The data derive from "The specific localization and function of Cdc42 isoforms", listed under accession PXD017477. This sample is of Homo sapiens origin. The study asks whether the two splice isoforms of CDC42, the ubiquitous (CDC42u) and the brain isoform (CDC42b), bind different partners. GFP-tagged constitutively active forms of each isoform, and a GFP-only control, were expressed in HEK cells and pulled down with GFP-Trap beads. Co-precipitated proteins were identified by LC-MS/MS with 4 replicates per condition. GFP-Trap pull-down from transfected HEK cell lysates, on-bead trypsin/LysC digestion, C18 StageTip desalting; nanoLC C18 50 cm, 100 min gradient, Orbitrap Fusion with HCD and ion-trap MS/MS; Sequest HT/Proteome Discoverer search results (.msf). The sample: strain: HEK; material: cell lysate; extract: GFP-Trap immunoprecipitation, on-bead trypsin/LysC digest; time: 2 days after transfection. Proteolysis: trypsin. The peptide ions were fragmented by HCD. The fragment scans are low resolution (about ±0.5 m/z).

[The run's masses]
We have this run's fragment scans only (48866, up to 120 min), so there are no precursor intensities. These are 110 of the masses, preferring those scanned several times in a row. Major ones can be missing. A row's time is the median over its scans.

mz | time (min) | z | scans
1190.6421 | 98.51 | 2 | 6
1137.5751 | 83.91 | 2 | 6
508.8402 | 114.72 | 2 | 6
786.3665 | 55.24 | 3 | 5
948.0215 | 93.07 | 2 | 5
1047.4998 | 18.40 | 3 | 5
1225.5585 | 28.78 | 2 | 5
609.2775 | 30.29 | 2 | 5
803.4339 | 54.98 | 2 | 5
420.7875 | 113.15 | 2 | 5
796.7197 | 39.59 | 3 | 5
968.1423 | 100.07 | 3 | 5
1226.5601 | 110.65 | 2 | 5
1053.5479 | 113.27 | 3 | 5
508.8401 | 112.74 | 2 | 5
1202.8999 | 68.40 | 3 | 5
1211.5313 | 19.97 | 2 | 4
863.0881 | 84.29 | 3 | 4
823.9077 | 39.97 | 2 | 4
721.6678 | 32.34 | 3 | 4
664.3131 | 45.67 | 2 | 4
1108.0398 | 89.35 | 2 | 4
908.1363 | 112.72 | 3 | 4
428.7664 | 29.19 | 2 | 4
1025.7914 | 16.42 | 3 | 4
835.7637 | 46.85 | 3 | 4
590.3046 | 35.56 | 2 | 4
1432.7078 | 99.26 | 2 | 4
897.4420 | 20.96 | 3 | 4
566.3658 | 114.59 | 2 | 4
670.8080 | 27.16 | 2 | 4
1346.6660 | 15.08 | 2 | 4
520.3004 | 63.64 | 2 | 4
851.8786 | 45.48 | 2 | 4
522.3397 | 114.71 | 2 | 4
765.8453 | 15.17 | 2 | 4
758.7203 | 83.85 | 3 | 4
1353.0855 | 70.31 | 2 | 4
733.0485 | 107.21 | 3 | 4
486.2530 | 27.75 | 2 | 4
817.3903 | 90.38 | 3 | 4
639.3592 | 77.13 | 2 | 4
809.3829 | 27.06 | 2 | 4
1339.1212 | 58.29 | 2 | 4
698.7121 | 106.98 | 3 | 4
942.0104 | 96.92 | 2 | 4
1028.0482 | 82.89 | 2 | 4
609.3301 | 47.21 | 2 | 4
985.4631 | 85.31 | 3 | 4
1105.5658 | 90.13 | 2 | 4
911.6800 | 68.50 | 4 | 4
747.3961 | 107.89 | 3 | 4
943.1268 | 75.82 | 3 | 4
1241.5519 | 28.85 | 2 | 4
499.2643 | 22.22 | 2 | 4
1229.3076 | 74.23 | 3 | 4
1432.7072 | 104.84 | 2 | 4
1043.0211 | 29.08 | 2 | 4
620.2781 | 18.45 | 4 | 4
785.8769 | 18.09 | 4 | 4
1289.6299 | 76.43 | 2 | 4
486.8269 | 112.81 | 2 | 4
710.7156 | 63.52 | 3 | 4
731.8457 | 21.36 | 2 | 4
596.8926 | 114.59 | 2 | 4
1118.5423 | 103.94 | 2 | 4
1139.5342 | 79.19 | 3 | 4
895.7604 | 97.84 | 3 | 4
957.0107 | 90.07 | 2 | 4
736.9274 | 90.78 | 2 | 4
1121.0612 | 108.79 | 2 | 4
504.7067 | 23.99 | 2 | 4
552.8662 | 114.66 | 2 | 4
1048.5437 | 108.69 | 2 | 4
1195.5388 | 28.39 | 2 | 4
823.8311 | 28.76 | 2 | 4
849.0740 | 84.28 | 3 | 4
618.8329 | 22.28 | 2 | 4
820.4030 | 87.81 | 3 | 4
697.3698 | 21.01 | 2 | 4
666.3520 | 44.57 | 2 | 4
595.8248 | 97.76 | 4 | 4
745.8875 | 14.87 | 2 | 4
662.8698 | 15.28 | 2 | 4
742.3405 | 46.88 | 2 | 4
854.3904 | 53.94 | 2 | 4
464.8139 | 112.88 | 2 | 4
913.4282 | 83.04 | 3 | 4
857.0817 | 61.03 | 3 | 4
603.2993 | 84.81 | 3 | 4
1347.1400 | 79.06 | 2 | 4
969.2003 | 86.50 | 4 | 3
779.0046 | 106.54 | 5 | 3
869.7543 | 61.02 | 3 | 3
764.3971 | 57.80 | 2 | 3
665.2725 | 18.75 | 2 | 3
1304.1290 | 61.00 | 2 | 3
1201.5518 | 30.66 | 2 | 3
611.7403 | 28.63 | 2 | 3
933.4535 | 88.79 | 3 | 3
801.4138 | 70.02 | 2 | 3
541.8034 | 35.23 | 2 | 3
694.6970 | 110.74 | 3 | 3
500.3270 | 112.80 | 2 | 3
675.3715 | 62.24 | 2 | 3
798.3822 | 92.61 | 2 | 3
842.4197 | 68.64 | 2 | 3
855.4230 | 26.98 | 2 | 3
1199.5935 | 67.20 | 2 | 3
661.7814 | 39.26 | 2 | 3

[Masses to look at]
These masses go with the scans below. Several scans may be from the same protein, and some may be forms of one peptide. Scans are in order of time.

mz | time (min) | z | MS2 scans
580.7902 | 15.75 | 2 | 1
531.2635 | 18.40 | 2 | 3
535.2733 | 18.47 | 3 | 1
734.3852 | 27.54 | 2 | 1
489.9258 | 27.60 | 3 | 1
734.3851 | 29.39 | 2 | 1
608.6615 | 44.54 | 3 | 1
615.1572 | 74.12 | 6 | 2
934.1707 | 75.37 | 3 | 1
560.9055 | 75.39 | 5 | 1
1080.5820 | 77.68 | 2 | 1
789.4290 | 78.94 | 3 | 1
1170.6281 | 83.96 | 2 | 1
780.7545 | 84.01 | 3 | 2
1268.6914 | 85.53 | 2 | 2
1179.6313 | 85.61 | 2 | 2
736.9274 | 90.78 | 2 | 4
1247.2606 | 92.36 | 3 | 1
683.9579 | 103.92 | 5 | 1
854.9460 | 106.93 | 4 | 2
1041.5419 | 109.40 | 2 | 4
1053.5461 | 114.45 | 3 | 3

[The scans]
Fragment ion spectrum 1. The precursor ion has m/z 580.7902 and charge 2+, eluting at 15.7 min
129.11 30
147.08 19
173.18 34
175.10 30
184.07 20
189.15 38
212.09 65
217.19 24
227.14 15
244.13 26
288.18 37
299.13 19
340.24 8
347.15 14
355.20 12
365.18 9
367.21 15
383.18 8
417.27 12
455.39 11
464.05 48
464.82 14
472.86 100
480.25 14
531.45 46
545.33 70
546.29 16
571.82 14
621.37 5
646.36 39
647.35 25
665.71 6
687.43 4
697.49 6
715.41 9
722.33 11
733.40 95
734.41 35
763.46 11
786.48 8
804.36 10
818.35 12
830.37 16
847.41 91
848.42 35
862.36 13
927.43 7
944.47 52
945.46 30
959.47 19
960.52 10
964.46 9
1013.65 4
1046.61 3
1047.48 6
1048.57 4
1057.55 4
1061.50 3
Top candidate: LCPNSTGAEIR (confidence 0.90)
From: 26S proteasome regulatory subunit 7 (PSMC2, P35998)
Peak annotations:
- 175.10: y1
- 288.18: y2
- 417.27: y3
- 545.33: y5
- 646.36: y6
- 733.40: y7
- 367.21: y7^2
- 847.41: y8
- 944.47: y9
- 472.86: y9^2
- 1047.48: y10
- 217.19: b2
- 715.41: y7-H2O
- 830.37: y8-NH3
- 927.43: y9-NH3
- 189.15: a2
- 571.82: parent-H2O^2
- 546.29: y5 iso1
- 734.41: y7 iso1
- 848.42: y8 iso1
- 945.46: y9 iso1
- 1048.57: y10 iso1

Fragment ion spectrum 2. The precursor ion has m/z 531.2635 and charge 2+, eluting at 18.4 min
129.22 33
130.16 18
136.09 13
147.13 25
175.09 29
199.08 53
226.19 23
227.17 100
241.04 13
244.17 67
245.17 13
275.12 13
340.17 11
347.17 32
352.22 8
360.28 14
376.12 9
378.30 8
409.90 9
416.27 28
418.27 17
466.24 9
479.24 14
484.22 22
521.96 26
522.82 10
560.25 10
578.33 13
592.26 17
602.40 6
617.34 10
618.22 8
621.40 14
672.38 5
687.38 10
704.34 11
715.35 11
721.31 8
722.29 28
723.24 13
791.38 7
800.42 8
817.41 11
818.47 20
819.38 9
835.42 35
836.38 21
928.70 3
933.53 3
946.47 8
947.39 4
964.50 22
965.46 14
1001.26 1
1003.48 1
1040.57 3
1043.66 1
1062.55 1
Top candidate: PEITHHCPK (confidence 0.90)
From: Cell division control protein 42 homolog (CDC42, P60953)
Peak annotations:
- 147.13: y1
- 244.17: y2
- 347.17: y3
- 484.22: y4
- 621.40: y5
- 722.29: y6
- 835.42: y7
- 418.27: y7^2
- 964.50: y8
- 227.17: b2
- 340.17: b3
- 578.33: b5
- 715.35: b6
- 818.47: b7
- 129.22: y1-H2O
- 226.19: y2-H2O
- 466.24: y4-H2O
- 704.34: y6-H2O
- 817.41: y7-H2O
- 946.47: y8-H2O
- 560.25: b5-H2O
- 800.42: b7-H2O
- 199.08: a2
- 687.38: a6
- 723.24: y6 iso1
- 819.38: b7 iso1
- 836.38: y7 iso1
- 965.46: y8 iso1

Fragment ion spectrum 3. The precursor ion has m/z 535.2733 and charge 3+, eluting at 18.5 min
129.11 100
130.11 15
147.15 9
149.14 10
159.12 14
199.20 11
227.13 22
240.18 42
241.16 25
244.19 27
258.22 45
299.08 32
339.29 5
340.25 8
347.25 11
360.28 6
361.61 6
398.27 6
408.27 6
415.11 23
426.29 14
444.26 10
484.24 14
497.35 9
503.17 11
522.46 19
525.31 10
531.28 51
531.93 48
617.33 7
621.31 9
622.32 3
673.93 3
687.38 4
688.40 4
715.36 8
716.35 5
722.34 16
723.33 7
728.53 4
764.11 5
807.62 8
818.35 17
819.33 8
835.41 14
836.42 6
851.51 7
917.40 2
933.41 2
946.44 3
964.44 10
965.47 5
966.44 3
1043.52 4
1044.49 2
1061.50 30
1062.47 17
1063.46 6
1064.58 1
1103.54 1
Relative to scan 2, the neutral mass is about 542.29 Da heavier. The peaks in common include scan 2's y1, y2, y3, y4, y5, y6, y7 and y8.
Top candidate: EKWVPEITHHCPK (confidence 0.90)
From: Cell division control protein 42 homolog (CDC42, P60953)
Peak annotations:
- 147.15: y1
- 244.19: y2
- 347.25: y3
- 484.24: y4
- 621.31: y5
- 722.34: y6
- 361.61: y6^2
- 835.41: y7
- 964.44: y8
- 1061.50: y9
- 531.28: y9^2
- 673.93: y11^2
- 258.22: b2
- 444.26: b3
- 129.11: y1-H2O
- 227.13: y2-NH3
- 946.44: y8-H2O
- 1043.52: y9-H2O
- 522.46: y9-H2O^2
- 240.18: b2-H2O
- 426.29: b3-H2O
- 525.31: b4-H2O
- 1103.54: b9-NH3
- 159.12: immonium W
- 723.33: y6 iso1
- 836.42: y7 iso1
- 1062.47: y9 iso1

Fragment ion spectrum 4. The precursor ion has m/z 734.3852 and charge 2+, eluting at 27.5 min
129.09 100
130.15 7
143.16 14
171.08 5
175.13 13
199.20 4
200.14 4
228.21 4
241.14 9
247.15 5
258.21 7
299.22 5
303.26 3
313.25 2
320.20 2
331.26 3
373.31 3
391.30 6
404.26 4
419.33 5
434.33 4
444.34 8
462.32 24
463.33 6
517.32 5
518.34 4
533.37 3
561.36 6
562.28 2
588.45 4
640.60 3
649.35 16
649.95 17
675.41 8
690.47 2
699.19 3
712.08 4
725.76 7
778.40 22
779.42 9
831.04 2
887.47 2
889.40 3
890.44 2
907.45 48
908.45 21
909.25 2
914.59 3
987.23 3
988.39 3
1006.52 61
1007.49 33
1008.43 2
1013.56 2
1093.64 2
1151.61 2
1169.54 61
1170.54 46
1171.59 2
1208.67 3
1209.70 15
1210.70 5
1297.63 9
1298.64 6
Top candidate: AVKYVECSALTQR (confidence 0.90)
From: a variant or close relative of Cell division control protein 42 homolog (CDC42, P60953)
Peak annotations:
- 175.13: y1
- 303.26: y2
- 404.26: y3
- 517.32: y4
- 588.45: y5
- 675.41: y6
- 778.40: y7
- 907.45: y8
- 1006.52: y9
- 1169.54: y10
- 1297.63: y11
- 649.35: y11^2
- 171.08: b2
- 299.22: b3
- 462.32: b4
- 561.36: b5
- 690.47: b6
- 889.40: y8-H2O
- 1151.61: y10-H2O
- 444.34: b4-H2O
- 143.16: a2
- 434.33: a4
- 533.37: a5
- 463.33: b4 iso1
- 562.28: b5 iso1
- 779.42: y7 iso1
- 908.45: y8 iso1
- 1007.49: y9 iso1
- 1170.54: y10 iso1
- 1298.64: y11 iso1

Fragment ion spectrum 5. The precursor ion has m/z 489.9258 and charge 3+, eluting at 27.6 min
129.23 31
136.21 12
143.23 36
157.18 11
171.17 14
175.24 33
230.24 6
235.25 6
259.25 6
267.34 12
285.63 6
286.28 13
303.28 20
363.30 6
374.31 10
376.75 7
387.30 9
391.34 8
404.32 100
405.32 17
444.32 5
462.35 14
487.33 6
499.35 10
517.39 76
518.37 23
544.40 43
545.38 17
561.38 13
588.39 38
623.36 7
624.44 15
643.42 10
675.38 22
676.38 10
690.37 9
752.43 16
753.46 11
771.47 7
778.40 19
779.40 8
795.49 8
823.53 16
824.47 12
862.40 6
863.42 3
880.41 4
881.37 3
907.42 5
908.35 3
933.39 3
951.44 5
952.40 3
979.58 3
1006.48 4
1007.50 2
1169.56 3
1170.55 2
The same neutral mass as scan 4, in a different charge state and at about the same time. Shared peaks include scan 4's y3, y4, y5, y6, y7, y8, y9 and y10.
Top candidate: AVKYVECSALTQR (confidence 0.90)
From: a variant or close relative of Cell division control protein 42 homolog (CDC42, P60953)
Peak annotations:
- 175.24: y1
- 303.28: y2
- 404.32: y3
- 517.39: y4
- 259.25: y4^2
- 588.39: y5
- 675.38: y6
- 778.40: y7
- 907.42: y8
- 1006.48: y9
- 1169.56: y10
- 171.17: b2
- 462.35: b4
- 561.38: b5
- 690.37: b6
- 880.41: b8
- 951.44: b9
- 157.18: y1-H2O
- 387.30: y3-NH3
- 499.35: y4-H2O
- 444.32: b4-H2O
- 544.40: b5-NH3
- 862.40: b8-H2O
- 143.23: a2
- 136.21: immonium Y
- 405.32: y3 iso1
- 518.37: y4 iso1
- 545.38: b5-NH3 iso1
- 676.38: y6 iso1
- 779.40: y7 iso1
- 881.37: b8 iso1
- 908.35: y8 iso1
- 952.40: b9 iso1
- 1007.50: y9 iso1
- 1170.55: y10 iso1

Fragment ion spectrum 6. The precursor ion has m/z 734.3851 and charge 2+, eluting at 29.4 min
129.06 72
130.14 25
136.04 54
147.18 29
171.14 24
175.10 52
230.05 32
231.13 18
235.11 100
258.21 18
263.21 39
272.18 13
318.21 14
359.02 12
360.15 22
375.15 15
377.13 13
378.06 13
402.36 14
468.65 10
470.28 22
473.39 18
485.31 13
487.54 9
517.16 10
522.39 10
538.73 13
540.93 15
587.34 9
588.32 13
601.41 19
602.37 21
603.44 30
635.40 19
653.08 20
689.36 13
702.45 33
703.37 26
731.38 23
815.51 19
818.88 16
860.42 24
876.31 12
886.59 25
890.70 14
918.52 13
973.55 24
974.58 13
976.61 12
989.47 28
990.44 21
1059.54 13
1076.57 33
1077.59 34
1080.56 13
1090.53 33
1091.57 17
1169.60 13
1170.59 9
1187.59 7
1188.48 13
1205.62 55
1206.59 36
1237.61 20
Top candidate: YVECSALTQRGLK (confidence 0.90)
From: a variant or close relative of Cell division control protein 42 homolog (CDC42, P60953)
Peak annotations:
- 147.18: y1
- 473.39: y4
- 601.41: y5
- 702.45: y6
- 815.51: y7
- 886.59: y8
- 973.55: y9
- 487.54: y9^2
- 1076.57: y10
- 1205.62: y11
- 603.44: y11^2
- 263.21: b2
- 129.06: y1-H2O
- 1059.54: y10-NH3
- 1187.59: y11-H2O
- 235.11: a2
- 974.58: y9 iso1
- 1206.59: y11 iso1

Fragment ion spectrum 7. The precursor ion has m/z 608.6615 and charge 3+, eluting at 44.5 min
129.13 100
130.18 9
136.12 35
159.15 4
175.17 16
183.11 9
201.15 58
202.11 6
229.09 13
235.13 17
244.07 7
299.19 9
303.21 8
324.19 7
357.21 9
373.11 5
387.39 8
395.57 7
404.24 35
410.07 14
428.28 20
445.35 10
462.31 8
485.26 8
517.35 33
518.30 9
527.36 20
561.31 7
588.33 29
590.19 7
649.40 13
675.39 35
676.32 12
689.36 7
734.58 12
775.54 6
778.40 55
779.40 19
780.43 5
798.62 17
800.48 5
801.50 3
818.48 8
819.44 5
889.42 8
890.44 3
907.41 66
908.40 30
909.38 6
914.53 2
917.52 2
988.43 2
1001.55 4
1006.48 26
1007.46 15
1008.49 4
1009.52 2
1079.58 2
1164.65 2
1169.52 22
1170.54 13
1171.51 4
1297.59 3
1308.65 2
Against scan 4, the neutral mass is about 356.21 Da heavier. Recurring here: scan 4's y5, y6, y7, y8, y9, y10, y11 and y11^2. Moved by the same mass: scan 4's b2 to 527.36 (b5 here), b4 to 818.48 (b7 here), b5 to 917.52 (b8 here).
Top candidate: DLKAVKYVECSALTQR (confidence 0.90)
From: a variant or close relative of Cell division control protein 42 homolog (CDC42, P60953)
Peak annotations:
- 175.17: y1
- 303.21: y2
- 404.24: y3
- 517.35: y4
- 588.33: y5
- 675.39: y6
- 778.40: y7
- 907.41: y8
- 1006.48: y9
- 1169.52: y10
- 1297.59: y11
- 649.40: y11^2
- 734.58: y13^2
- 798.62: y14^2
- 229.09: b2
- 357.21: b3
- 428.28: b4
- 527.36: b5
- 818.48: b7
- 410.07: b7^2
- 917.52: b8
- 889.42: y8-H2O
- 445.35: y8-H2O^2
- 800.48: b7-H2O
- 201.15: a2
- 136.12: immonium Y
- 518.30: y4 iso1
- 676.32: y6 iso1
- 779.40: y7 iso1
- 819.44: b7 iso1
- 908.40: y8 iso1
- 1007.46: y9 iso1
- 1170.54: y10 iso1

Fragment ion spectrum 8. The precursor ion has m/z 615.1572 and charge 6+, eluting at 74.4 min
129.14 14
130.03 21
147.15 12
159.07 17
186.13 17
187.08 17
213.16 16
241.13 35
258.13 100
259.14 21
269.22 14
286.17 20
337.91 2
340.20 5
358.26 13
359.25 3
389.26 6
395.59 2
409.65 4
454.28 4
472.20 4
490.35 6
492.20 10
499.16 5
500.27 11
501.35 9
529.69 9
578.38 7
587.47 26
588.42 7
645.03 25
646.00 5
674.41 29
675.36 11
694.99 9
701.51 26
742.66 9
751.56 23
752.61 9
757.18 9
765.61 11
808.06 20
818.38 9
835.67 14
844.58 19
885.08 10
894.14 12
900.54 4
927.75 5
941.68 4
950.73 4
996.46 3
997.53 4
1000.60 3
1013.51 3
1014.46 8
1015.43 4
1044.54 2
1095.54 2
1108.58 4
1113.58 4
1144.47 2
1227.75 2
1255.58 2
Top candidate: WVPEITHHCPKTPFLLVGTQIDLRDDPSTIEK (confidence 0.90)
From: Cell division control protein 42 homolog (CDC42, P60953)
Peak annotations:
- 147.15: y1
- 389.26: y3
- 490.35: y4
- 674.41: y6
- 337.91: y6^2
- 587.47: y10^2
- 645.03: y11^2
- 701.51: y12^2
- 765.61: y13^2
- 844.58: y15^2
- 286.17: b2
- 1000.60: b8
- 129.14: y1-H2O
- 130.03: y1-NH3
- 472.20: y4-H2O
- 258.13: a2
- 885.08: y16-H2O^2 or b15-H2O^2
- 894.14: y16^2 or b15^2
- 159.07: immonium W
- 675.36: y6 iso1

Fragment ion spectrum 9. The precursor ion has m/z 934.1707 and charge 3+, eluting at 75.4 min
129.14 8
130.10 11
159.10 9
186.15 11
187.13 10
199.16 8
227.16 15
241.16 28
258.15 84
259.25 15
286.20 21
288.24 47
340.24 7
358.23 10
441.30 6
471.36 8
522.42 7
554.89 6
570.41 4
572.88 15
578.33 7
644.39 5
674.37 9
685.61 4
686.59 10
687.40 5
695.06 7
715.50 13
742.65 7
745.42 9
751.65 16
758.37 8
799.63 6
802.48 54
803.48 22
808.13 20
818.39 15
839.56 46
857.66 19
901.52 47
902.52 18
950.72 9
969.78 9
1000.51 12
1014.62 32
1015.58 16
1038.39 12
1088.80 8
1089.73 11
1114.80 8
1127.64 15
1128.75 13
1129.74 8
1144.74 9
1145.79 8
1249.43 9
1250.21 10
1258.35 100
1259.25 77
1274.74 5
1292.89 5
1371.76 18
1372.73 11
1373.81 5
Top candidate: WVPEITHHCPKTPFLLVGTQIDLR (confidence 0.90)
From: Cell division control protein 42 homolog (CDC42, P60953)
Peak annotations:
- 288.24: y2
- 644.39: y5
- 745.42: y6
- 802.48: y7
- 901.52: y8
- 1014.62: y9
- 1127.64: y10
- 1274.74: y11
- 1371.76: y12
- 686.59: y12^2
- 969.78: y17^2
- 1038.39: y18^2
- 1088.80: y19^2
- 1258.35: y22^2
- 839.56: y22^3
- 286.20: b2
- 1000.51: b8
- 715.50: b12^2
- 950.72: b16^2
- 1249.43: y22-H2O^2
- 258.15: a2
- 159.10: immonium W
- 803.48: y7 iso1
- 902.52: y8 iso1
- 1015.58: y9 iso1
- 1128.75: y10 iso1
- 1372.73: y12 iso1

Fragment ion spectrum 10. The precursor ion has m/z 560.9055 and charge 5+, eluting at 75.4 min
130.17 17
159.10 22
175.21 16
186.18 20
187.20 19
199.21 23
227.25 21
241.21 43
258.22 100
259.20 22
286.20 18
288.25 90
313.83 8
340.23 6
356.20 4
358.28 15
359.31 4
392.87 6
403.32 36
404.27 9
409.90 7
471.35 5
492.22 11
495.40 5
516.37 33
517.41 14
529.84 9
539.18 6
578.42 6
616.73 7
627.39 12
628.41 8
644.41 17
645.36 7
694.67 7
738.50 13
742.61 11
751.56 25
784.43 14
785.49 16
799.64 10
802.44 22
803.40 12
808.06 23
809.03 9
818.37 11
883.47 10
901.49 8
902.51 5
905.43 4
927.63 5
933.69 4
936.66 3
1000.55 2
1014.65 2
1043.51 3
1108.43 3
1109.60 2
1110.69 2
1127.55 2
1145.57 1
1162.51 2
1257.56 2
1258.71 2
The same neutral mass as scan 9, in a different charge state and at about the same time. Shared peaks include that scan's b2, b8, y2, y5, y7, y8 and y9.
Top candidate: WVPEITHHCPKTPFLLVGTQIDLR (confidence 0.90)
From: Cell division control protein 42 homolog (CDC42, P60953)
Peak annotations:
- 175.21: y1
- 288.25: y2
- 403.32: y3
- 516.37: y4
- 644.41: y5
- 802.44: y7
- 901.49: y8
- 1014.65: y9
- 286.20: b2
- 1000.55: b8
- 627.39: y5-NH3
- 784.43: y7-H2O
- 785.49: y7-NH3
- 883.47: y8-H2O
- 1110.69: y10-NH3
- 258.22: a2
- 159.10: immonium W
- 404.27: y3 iso1
- 517.41: y4 iso1
- 645.36: y5 iso1
- 803.40: y7 iso1
- 902.51: y8 iso1

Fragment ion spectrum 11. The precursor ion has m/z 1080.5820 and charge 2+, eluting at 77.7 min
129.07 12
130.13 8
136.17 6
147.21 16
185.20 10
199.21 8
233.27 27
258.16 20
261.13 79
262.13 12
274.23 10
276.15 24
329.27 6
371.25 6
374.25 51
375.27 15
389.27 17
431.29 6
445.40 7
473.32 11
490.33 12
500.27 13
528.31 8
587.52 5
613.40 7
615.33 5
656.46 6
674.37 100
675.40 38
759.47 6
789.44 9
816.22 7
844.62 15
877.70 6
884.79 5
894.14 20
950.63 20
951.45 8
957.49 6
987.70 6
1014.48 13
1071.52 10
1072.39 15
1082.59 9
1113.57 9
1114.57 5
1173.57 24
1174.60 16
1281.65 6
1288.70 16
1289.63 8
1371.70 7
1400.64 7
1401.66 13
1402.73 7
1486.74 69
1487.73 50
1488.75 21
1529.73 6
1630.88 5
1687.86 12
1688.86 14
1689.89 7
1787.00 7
Against scan 8, the neutral mass is about 1525.75 Da lighter. Recurring here: that scan's y1, y3, y4, y6 and y10^2.
Top candidate: FLLVGTQIDLRDDPSTIEK (confidence 0.99)
From: Cell division control protein 42 homolog (CDC42, P60953)
Peak annotations:
- 147.21: y1
- 276.15: y2
- 389.27: y3
- 490.33: y4
- 674.37: y6
- 789.44: y7
- 1173.57: y10
- 587.52: y10^2
- 1288.70: y11
- 1401.66: y12
- 1529.73: y13
- 1630.88: y14
- 1687.86: y15
- 1787.00: y16
- 894.14: y16^2
- 950.63: y17^2
- 261.13: b2
- 374.25: b3
- 473.32: b4
- 759.47: b7
- 987.70: b9
- 1371.70: b12
- 1486.74: b13
- 129.07: y1-H2O
- 258.16: y2-H2O
- 371.25: y3-H2O
- 656.46: y6-H2O
- 613.40: b6-H2O
- 1082.59: b10-H2O
- 233.27: a2
- 445.40: a4
- 844.62: y15^2 or a8
- 1071.52: parent-H2O^2
- 1072.39: parent-NH3^2
- 375.27: b3 iso1
- 675.40: y6 iso1
- 1174.60: y10 iso1
- 1289.63: y11 iso1
- 1402.73: y12 iso1
- 1487.73: b13 iso1
- 1688.86: y15 iso1

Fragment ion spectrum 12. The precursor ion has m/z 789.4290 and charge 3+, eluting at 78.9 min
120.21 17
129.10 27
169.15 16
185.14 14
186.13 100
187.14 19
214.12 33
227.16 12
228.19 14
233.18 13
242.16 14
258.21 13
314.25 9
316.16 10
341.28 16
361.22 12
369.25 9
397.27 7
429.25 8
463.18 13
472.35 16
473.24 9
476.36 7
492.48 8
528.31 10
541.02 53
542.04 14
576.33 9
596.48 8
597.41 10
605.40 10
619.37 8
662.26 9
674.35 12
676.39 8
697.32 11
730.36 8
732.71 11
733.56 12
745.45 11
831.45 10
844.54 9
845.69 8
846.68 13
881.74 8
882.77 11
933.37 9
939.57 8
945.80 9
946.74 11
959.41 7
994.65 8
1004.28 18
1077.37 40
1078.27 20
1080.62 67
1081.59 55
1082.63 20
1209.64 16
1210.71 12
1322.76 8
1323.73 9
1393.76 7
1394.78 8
Top candidate: NVFDEAILAALEPPETQPKRK (confidence 0.99)
From: a variant or close relative of Cell division control protein 42 homolog (CDC42, P60953)
Peak annotations:
- 528.31: y4
- 492.48: y8^2
- 1080.62: y9
- 541.02: y9^2
- 1209.64: y10
- 1322.76: y11
- 662.26: y11^2
- 1393.76: y12
- 697.32: y12^2
- 881.74: y16^2
- 1077.37: y19^2
- 214.12: b2
- 361.22: b3
- 476.36: b4
- 676.39: b6
- 129.10: y1-H2O
- 596.48: y10-H2O^2
- 994.65: y18-H2O^2
- 959.41: b18-H2O^2
- 186.13: a2
- 605.40: y10^2 or b5
- 120.21: immonium F
- 1081.59: y9 iso1
- 1210.71: y10 iso1
- 1323.73: y11 iso1
- 1394.78: y12 iso1

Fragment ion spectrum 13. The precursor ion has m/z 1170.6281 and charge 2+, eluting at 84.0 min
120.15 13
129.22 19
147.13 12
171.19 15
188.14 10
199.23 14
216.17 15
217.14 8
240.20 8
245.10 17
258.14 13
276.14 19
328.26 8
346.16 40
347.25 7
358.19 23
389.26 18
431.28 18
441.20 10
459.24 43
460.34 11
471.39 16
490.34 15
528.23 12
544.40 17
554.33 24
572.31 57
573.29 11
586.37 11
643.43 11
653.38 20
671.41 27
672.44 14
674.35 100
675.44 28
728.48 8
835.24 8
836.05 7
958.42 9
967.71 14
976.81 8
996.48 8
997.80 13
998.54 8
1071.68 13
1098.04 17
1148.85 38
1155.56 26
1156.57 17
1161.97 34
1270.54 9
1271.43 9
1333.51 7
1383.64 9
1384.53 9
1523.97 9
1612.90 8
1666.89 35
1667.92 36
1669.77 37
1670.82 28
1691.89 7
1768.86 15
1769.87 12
Top candidate: TPFLLVGTQIDLRD(-h2o)DPSTIEK (confidence 0.35) or TPFLLVGTQIDLRDD(-h2o)PSTIEK (confidence 0.35) or TPFLLVGTQID(-h2o)LRDDPSTIEK (confidence 0.10)
From: Cell division control protein 42 homolog (CDC42, P60953)
Peak annotations for the first candidate:
- 147.13: y1
- 276.14: y2
- 389.26: y3
- 490.34: y4
- 674.35: y6
- 1155.56: y10
- 1270.54: y11
- 1383.64: y12
- 1612.90: y14
- 1669.77: y15
- 835.24: y15^2
- 1768.86: y16
- 998.54: y18^2
- 1071.68: y19^2
- 199.23: b2
- 346.16: b3
- 459.24: b4
- 572.31: b5
- 671.41: b6
- 728.48: b7
- 1666.89: b15
- 976.81: b18^2
- 258.14: y2-H2O
- 328.26: b3-H2O
- 441.20: b4-H2O
- 554.33: b5-H2O
- 653.38: b6-H2O
- 171.19: a2
- 431.28: a4
- 544.40: a5
- 643.43: a6
- 1161.97: parent-H2O^2
- 120.15: immonium F
- 460.34: b4 iso1
- 573.29: b5 iso1
- 672.44: b6 iso1
- 675.44: y6 iso1
- 1156.57: y10 iso1
- 1271.43: y11 iso1
- 1384.53: y12 iso1
- 1667.92: b15 iso1
- 1670.82: y15 iso1
- 1769.87: y16 iso1

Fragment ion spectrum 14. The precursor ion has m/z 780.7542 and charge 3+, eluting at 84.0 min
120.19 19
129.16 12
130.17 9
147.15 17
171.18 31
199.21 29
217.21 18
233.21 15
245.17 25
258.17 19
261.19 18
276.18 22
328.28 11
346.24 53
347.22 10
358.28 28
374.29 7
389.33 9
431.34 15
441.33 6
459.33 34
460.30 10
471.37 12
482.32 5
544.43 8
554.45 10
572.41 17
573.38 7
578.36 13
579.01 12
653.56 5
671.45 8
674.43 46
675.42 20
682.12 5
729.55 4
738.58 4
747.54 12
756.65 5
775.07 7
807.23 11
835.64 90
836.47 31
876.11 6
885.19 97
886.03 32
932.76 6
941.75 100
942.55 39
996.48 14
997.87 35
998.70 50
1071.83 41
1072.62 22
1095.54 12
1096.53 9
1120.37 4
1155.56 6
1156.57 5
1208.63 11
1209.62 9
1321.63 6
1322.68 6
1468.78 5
Top candidate: TPFLLVGTQIDLRD(-h2o)DPSTIEK (confidence 0.45) or TPFLLVGTQIDLRDD(-h2o)PSTIEK (confidence 0.45)
From: Cell division control protein 42 homolog (CDC42, P60953)
Peak annotations for the first candidate:
- 147.15: y1
- 276.18: y2
- 389.33: y3
- 674.43: y6
- 1155.56: y10
- 578.36: y10^2
- 756.65: y13^2
- 807.23: y14^2
- 835.64: y15^2
- 885.19: y16^2
- 941.75: y17^2
- 997.87: y18^2
- 1071.83: y19^2
- 1120.37: y20^2
- 199.21: b2
- 346.24: b3
- 459.33: b4
- 572.41: b5
- 671.45: b6
- 129.16: y1-H2O
- 258.17: y2-H2O
- 876.11: y16-H2O^2
- 932.76: y17-H2O^2
- 328.28: b3-H2O
- 441.33: b4-H2O
- 554.45: b5-H2O
- 653.56: b6-H2O
- 171.18: a2
- 431.34: a4
- 544.43: a5
- 747.54: y13-H2O^2 or y20^3
- 775.07: parent-H2O^3
- 120.19: immonium F
- 460.30: b4 iso1
- 573.38: b5 iso1
- 675.42: y6 iso1
- 1156.57: y10 iso1

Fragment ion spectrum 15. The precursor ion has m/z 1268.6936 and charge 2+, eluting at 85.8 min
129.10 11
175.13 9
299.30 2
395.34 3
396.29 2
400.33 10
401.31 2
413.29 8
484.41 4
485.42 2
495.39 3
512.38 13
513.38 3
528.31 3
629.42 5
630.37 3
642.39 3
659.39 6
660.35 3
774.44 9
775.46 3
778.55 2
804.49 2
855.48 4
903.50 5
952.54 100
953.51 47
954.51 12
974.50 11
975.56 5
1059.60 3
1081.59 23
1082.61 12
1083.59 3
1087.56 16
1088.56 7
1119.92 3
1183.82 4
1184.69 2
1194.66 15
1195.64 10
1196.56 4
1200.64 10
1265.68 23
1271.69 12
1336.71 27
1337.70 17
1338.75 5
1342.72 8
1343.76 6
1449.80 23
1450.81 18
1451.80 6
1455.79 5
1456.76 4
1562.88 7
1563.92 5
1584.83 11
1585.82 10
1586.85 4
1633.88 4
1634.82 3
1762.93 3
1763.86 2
Top candidate: GLKNVFDEAILAALEPPETQPKR (confidence 0.99)
From: a variant or close relative of Cell division control protein 42 homolog (CDC42, P60953)
Peak annotations:
- 175.13: y1
- 400.33: y3
- 528.31: y4
- 629.42: y5
- 855.48: y7
- 952.54: y8
- 1081.59: y9
- 1194.66: y10
- 1265.68: y11
- 1336.71: y12
- 1449.80: y13
- 1562.88: y14
- 1633.88: y15
- 1762.93: y16
- 299.30: b3
- 413.29: b4
- 512.38: b5
- 659.39: b6
- 774.44: b7
- 903.50: b8
- 974.50: b9
- 1087.56: b10
- 1200.64: b11
- 1271.69: b12
- 1342.72: b13
- 1455.79: b14
- 1584.83: b15
- 395.34: b4-H2O
- 495.39: b5-NH3
- 642.39: b6-NH3
- 484.41: a5
- 1059.60: a10
- 401.31: y3 iso1
- 513.38: b5 iso1
- 630.37: y5 iso1
- 660.35: b6 iso1
- 775.46: b7 iso1
- 953.51: y8 iso1
- 975.56: b9 iso1
- 1082.61: y9 iso1
- 1088.56: b10 iso1
- 1195.64: y10 iso1
- 1337.70: y12 iso1
- 1343.76: b13 iso1
- 1450.81: y13 iso1
- 1456.76: b14 iso1
- 1563.92: y14 iso1
- 1585.82: b15 iso1
- 1634.82: y15 iso1
- 1763.86: y16 iso1

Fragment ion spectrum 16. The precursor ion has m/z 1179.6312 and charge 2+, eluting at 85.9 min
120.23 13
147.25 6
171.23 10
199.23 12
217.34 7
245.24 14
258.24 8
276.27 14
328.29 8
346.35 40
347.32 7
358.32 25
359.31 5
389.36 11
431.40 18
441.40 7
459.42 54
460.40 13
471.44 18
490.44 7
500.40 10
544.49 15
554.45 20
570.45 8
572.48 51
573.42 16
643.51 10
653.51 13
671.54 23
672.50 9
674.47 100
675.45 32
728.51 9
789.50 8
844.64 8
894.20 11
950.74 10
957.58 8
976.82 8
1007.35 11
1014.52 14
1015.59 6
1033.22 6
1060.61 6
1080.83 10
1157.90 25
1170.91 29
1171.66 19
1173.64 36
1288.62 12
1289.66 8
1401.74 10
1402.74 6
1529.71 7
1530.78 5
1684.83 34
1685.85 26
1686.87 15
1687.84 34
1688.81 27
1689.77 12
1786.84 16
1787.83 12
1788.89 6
Relative to scan 11, the neutral mass is about 198.10 Da heavier. The peaks in common include that scan's y10, y11, y12, y13, y15, y16, y16^2 and y17^2. Shifted by that mass: that scan's b2 to 459.42 (b4 here), b3 to 572.48 (b5 here), b4 to 671.54 (b6 here), b7 to 957.58 (b9 here), b13 to 1684.83 (b15 here).
Top candidate: TPFLLVGTQIDLRDDPSTIEK (confidence 0.99)
From: Cell division control protein 42 homolog (CDC42, P60953)
Peak annotations:
- 147.25: y1
- 276.27: y2
- 389.36: y3
- 490.44: y4
- 674.47: y6
- 789.50: y7
- 1060.61: y9
- 1173.64: y10
- 1288.62: y11
- 1401.74: y12
- 1529.71: y13
- 1687.84: y15
- 844.64: y15^2
- 1786.84: y16
- 894.20: y16^2
- 950.74: y17^2
- 1007.35: y18^2
- 1080.83: y19^2
- 199.23: b2
- 346.35: b3
- 459.42: b4
- 572.48: b5
- 671.54: b6
- 728.51: b7
- 957.58: b9
- 1684.83: b15
- 258.24: y2-H2O
- 328.29: b3-H2O
- 441.40: b4-H2O
- 554.45: b5-H2O
- 653.51: b6-H2O
- 976.82: b18-H2O^2
- 1033.22: b19-H2O^2
- 171.23: a2
- 431.40: a4
- 544.49: a5
- 643.51: a6
- 1170.91: parent-H2O^2
- 120.23: immonium F
- 460.40: b4 iso1
- 573.42: b5 iso1
- 672.50: b6 iso1
- 675.45: y6 iso1
- 1289.66: y11 iso1
- 1402.74: y12 iso1
- 1530.78: y13 iso1
- 1685.85: b15 iso1
- 1688.81: y15 iso1
- 1787.83: y16 iso1

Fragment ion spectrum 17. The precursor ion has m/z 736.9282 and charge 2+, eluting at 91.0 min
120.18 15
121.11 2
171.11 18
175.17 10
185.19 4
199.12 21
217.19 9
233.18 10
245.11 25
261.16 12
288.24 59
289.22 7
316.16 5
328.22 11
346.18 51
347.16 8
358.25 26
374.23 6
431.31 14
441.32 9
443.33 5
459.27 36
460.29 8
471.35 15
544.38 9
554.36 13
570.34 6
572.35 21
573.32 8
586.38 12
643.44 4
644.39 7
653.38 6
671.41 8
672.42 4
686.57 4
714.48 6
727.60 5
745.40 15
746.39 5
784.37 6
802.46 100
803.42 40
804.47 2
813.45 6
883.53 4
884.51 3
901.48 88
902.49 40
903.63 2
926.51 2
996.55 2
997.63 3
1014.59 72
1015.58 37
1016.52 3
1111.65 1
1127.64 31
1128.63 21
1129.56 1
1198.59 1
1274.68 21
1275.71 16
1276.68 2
Against scan 16, this peptide measures about 885.41 Da lighter. Recurring here: that scan's b2, b3, b4, b5 and b6. Moved by the same mass: that scan's y9 to 175.17 (y1 here), y10 to 288.24 (y2 here), y13 to 644.39 (y5 here), y15 to 802.46 (y7 here), y16 to 901.48 (y8 here).
Top candidate: TPFLLVGTQIDLR (confidence 0.99)
From: Cell division control protein 42 homolog (CDC42, P60953)
Peak annotations:
- 175.17: y1
- 288.24: y2
- 644.39: y5
- 745.40: y6
- 802.46: y7
- 901.48: y8
- 1014.59: y9
- 1127.64: y10
- 1274.68: y11
- 686.57: y12^2
- 199.12: b2
- 346.18: b3
- 459.27: b4
- 572.35: b5
- 671.41: b6
- 784.37: y7-H2O
- 883.53: y8-H2O
- 996.55: y9-H2O
- 997.63: y9-NH3
- 328.22: b3-H2O
- 441.32: b4-H2O
- 554.36: b5-H2O
- 653.38: b6-H2O
- 171.11: a2
- 431.31: a4
- 544.38: a5
- 643.44: a6
- 120.18: immonium F
- 460.29: b4 iso1
- 573.32: b5 iso1
- 672.42: b6 iso1
- 746.39: y6 iso1
- 803.42: y7 iso1
- 902.49: y8 iso1
- 1015.58: y9 iso1
- 1128.63: y10 iso1
- 1275.71: y11 iso1

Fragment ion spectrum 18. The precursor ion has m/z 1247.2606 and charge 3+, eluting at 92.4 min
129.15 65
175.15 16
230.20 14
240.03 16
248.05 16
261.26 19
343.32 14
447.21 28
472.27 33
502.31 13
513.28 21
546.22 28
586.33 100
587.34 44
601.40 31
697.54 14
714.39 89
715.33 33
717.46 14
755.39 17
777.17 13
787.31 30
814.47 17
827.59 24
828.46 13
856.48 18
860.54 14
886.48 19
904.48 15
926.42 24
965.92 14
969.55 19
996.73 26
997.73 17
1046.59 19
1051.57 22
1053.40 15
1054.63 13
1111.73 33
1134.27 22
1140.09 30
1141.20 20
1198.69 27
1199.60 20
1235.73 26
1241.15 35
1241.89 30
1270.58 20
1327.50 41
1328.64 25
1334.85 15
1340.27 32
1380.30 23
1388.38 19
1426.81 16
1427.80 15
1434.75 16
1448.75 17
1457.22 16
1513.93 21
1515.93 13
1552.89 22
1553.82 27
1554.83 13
Top candidate: TKLEWM(ox)NNGYSGVGNSSVSGHGILPSYQELVEDR (confidence 0.90) or LTKEEILENWNMFVGSQATNYGEDLTKNHDEL at M+1 (confidence 0.05)
From: DNA-binding protein RFX7 (RFX7, Q2KHR2)
Peak annotations for the first candidate:
- 175.15: y1
- 1051.57: y8
- 1235.73: y10
- 230.20: b2
- 343.32: b3
- 472.27: b4
- 1553.82: b14
- 1111.73: b21^2
- 1140.09: b22^2
- 1426.81: b27^2
- 1241.15: parent-H2O^3
- 1554.83: b14 iso1

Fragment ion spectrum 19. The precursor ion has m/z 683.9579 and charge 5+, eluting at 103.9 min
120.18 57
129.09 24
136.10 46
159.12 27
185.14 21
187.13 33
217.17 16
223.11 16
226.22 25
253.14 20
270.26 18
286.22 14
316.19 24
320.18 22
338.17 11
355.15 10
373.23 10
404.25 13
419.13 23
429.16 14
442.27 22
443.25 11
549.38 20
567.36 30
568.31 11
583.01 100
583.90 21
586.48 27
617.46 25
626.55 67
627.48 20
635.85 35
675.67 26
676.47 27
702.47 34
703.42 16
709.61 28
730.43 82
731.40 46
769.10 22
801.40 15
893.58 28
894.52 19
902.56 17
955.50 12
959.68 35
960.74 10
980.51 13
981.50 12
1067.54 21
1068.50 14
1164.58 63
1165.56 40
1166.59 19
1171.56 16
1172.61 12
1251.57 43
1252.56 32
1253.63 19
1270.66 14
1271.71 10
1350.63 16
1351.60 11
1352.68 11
Top candidate: LRPLSYPQTDVFLVCFSVVSPSSFENVKEK (confidence 0.90)
From: Cell division control protein 42 homolog (CDC42, P60953)
Peak annotations:
- 404.25: y3
- 617.46: y5
- 893.58: y7
- 980.51: y8
- 1067.54: y9
- 1164.58: y10
- 583.01: y10^2
- 1251.57: y11
- 626.55: y11^2
- 1350.63: y12
- 769.10: y14^2
- 270.26: b2
- 567.36: b5
- 730.43: b6
- 955.50: b8
- 1171.56: b10
- 586.48: b10^2
- 1270.66: b11
- 635.85: b11^2
- 709.61: b12^2
- 129.09: y1-H2O
- 253.14: b2-NH3
- 549.38: b5-H2O
- 702.47: a6
- 120.18: immonium F
- 136.10: immonium Y
- 568.31: b5 iso1
- 731.40: b6 iso1
- 894.52: y7 iso1
- 1068.50: y9 iso1
- 1165.56: y10 iso1
- 1172.61: b10 iso1
- 1252.56: y11 iso1
- 1271.71: b11 iso1
- 1351.60: y12 iso1

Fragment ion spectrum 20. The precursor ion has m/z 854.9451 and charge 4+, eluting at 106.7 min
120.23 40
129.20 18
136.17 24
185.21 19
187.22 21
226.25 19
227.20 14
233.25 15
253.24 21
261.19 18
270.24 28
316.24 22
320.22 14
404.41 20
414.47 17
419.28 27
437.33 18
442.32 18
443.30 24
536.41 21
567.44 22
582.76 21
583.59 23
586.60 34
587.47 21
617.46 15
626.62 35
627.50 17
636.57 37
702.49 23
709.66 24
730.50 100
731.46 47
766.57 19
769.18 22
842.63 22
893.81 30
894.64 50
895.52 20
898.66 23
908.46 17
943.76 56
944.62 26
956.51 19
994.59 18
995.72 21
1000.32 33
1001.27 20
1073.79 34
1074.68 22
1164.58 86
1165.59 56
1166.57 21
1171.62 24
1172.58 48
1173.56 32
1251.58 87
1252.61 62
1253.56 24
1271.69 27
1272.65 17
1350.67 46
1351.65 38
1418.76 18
Against scan 19, this peptide measures about 1.00 Da heavier. Shared peaks include scan 19's b6, y5, y10, y10^2, y11, y11^2, y12 and y14^2.
Top candidate: LRPLSYPQ[+0.9840]TDVFLVCFSVVSPSSFENVKEK (confidence 0.85)
From: Cell division control protein 42 homolog (CDC42, P60953)
Peak annotations:
- 617.46: y5
- 1164.58: y10
- 582.76: y10^2
- 1251.58: y11
- 626.62: y11^2
- 1350.67: y12
- 769.18: y14^2
- 842.63: y15^2
- 893.81: y16^2
- 943.76: y17^2
- 1000.32: y18^2
- 1073.79: y19^2
- 270.24: b2
- 567.44: b5
- 730.50: b6
- 414.47: b7^2
- 956.51: b8
- 1172.58: b10
- 1271.69: b11
- 636.57: b11^2
- 1418.76: b12
- 766.57: b13^2
- 129.20: y1-H2O
- 1171.62: y21-H2O^2
- 253.24: b2-NH3
- 120.23: immonium F
- 136.17: immonium Y
- 731.46: b6 iso1
- 1165.59: y10 iso1
- 1173.56: b10 iso1
- 1252.61: y11 iso1
- 1272.65: b11 iso1
- 1351.65: y12 iso1

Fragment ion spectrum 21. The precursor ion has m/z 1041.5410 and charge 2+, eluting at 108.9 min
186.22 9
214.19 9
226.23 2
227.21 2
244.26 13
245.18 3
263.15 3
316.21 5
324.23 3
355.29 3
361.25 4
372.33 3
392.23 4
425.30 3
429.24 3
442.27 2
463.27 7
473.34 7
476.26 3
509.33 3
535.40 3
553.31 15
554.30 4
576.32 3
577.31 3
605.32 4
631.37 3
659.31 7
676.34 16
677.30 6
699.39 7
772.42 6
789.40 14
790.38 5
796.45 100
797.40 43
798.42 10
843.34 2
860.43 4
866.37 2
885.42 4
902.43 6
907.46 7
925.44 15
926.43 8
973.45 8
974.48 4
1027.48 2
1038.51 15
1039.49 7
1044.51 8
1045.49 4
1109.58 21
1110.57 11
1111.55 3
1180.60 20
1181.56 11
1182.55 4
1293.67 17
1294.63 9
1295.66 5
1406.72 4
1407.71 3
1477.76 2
Compared with scan 12, this peptide measures about 284.20 Da lighter. Recurring here: that scan's b2, b3, b4 and b6. Shifted by that mass: scan 12's y4 to 244.26 (y2 here), y9 to 796.45 (y7 here), y10 to 925.44 (y8 here), y11 to 1038.51 (y9 here), y12 to 1109.58 (y10 here).
Top candidate: NVFDEAILAALEPPETQPK (confidence 0.99)
From: a variant or close relative of Cell division control protein 42 homolog (CDC42, P60953)
Peak annotations:
- 244.26: y2
- 372.33: y3
- 473.34: y4
- 699.39: y6
- 796.45: y7
- 925.44: y8
- 1038.51: y9
- 1109.58: y10
- 1180.60: y11
- 1293.67: y12
- 1406.72: y13
- 1477.76: y14
- 214.19: b2
- 361.25: b3
- 476.26: b4
- 605.32: b5
- 676.34: b6
- 789.40: b7
- 902.43: b8
- 973.45: b9
- 1044.51: b10
- 226.23: y2-H2O
- 227.21: y2-NH3
- 355.29: y3-NH3
- 907.46: y8-H2O
- 659.31: b6-NH3
- 772.42: b7-NH3
- 885.42: b8-NH3
- 1027.48: b10-NH3
- 186.22: a2
- 577.31: a5
- 677.30: b6 iso1
- 790.38: b7 iso1
- 797.40: y7 iso1
- 926.43: y8 iso1
- 974.48: b9 iso1
- 1039.49: y9 iso1
- 1045.49: b10 iso1
- 1110.57: y10 iso1
- 1181.56: y11 iso1
- 1294.63: y12 iso1
- 1407.71: y13 iso1

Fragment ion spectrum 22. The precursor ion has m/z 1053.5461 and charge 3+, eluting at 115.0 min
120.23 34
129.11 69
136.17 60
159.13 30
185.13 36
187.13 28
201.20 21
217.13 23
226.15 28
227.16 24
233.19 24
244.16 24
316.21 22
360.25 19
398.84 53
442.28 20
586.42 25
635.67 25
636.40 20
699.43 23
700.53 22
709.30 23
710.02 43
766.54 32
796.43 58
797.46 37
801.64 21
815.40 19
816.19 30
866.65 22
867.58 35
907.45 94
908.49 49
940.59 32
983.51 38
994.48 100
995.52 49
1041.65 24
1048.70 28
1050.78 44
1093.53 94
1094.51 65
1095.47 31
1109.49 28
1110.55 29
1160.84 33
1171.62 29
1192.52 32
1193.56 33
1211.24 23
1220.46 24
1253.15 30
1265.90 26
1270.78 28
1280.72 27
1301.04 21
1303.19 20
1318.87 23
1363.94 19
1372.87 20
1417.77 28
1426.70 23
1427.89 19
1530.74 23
Against scan 19, the neutral mass is about 257.14 Da lighter. Shared peaks include scan 19's b10, b10^2, b11 and b12^2. Shifted by that mass: that scan's y5 to 360.25 (y3 here), y7 to 636.40 (y5 here), y10 to 907.45 (y8 here), y11 to 994.48 (y9 here), y12 to 1093.53 (y10 here).
Top candidate: LRPLSYPQTDVFLVCFSVVSPSSFENVK (confidence 0.90)
From: Cell division control protein 42 homolog (CDC42, P60953)
Peak annotations:
- 360.25: y3
- 636.40: y5
- 907.45: y8
- 994.48: y9
- 1093.53: y10
- 1192.52: y11
- 1426.70: y13
- 1171.62: b10
- 586.42: b10^2
- 1270.78: b11
- 1417.77: b12
- 709.30: b12^2
- 1530.74: b13
- 940.59: b16^2
- 129.11: y1-H2O
- 1253.15: b23-H2O^2
- 815.40: b14^2 or y15^2
- 120.23: immonium F
- 136.17: immonium Y
- 908.49: y8 iso1
- 995.52: y9 iso1
- 1094.51: y10 iso1
- 1427.89: y13 iso1

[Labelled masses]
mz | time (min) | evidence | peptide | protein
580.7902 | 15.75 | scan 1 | LCPNSTGAEIR | PSMC2
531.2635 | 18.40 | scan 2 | PEITHHCPK | CDC42
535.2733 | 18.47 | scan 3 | EKWVPEITHHCPK | CDC42
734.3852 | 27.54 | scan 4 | AVKYVECSALTQR | a variant or close relative of CDC42
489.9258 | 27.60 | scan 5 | AVKYVECSALTQR | a variant or close relative of CDC42
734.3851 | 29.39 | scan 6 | YVECSALTQRGLK | a variant or close relative of CDC42
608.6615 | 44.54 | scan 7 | DLKAVKYVECSALTQR | a variant or close relative of CDC42
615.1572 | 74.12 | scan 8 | WVPEITHHCPKTPFLLVGTQIDLRDDPSTIEK | CDC42
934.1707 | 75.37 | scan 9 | WVPEITHHCPKTPFLLVGTQIDLR | CDC42
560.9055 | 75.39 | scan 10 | WVPEITHHCPKTPFLLVGTQIDLR | CDC42
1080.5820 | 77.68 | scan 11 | FLLVGTQIDLRDDPSTIEK | CDC42
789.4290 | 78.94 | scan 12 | NVFDEAILAALEPPETQPKRK | a variant or close relative of CDC42
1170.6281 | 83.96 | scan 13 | TPFLLVGTQIDLRD(-h2o)DPSTIEK (site uncertain) | CDC42
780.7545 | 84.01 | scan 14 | TPFLLVGTQIDLRD(-h2o)DPSTIEK (site uncertain) | CDC42
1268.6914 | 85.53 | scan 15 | GLKNVFDEAILAALEPPETQPKR | a variant or close relative of CDC42
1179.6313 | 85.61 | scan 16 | TPFLLVGTQIDLRDDPSTIEK | CDC42
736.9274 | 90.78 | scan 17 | TPFLLVGTQIDLR | CDC42
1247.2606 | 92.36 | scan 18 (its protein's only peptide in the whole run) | TKLEWM(ox)NNGYSGVGNSSVSGHGILPSYQELVEDR | RFX7 (rests on one peptide)
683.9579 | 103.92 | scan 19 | LRPLSYPQTDVFLVCFSVVSPSSFENVKEK | CDC42
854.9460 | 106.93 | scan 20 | LRPLSYPQ[+0.9840]TDVFLVCFSVVSPSSFENVKEK | CDC42
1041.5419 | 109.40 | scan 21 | NVFDEAILAALEPPETQPK | a variant or close relative of CDC42
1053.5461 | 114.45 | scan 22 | LRPLSYPQTDVFLVCFSVVSPSSFENVK | CDC42

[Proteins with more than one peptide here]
- Scans 2, 3, 4, 5, 6, 7, 8, 9, 10, 11, 12, 13, 14, 15, 16, 17, 19, 20, 21 and 22: 15 peptides of Cell division control protein 42 homolog (CDC42, P60953) or of its close relatives.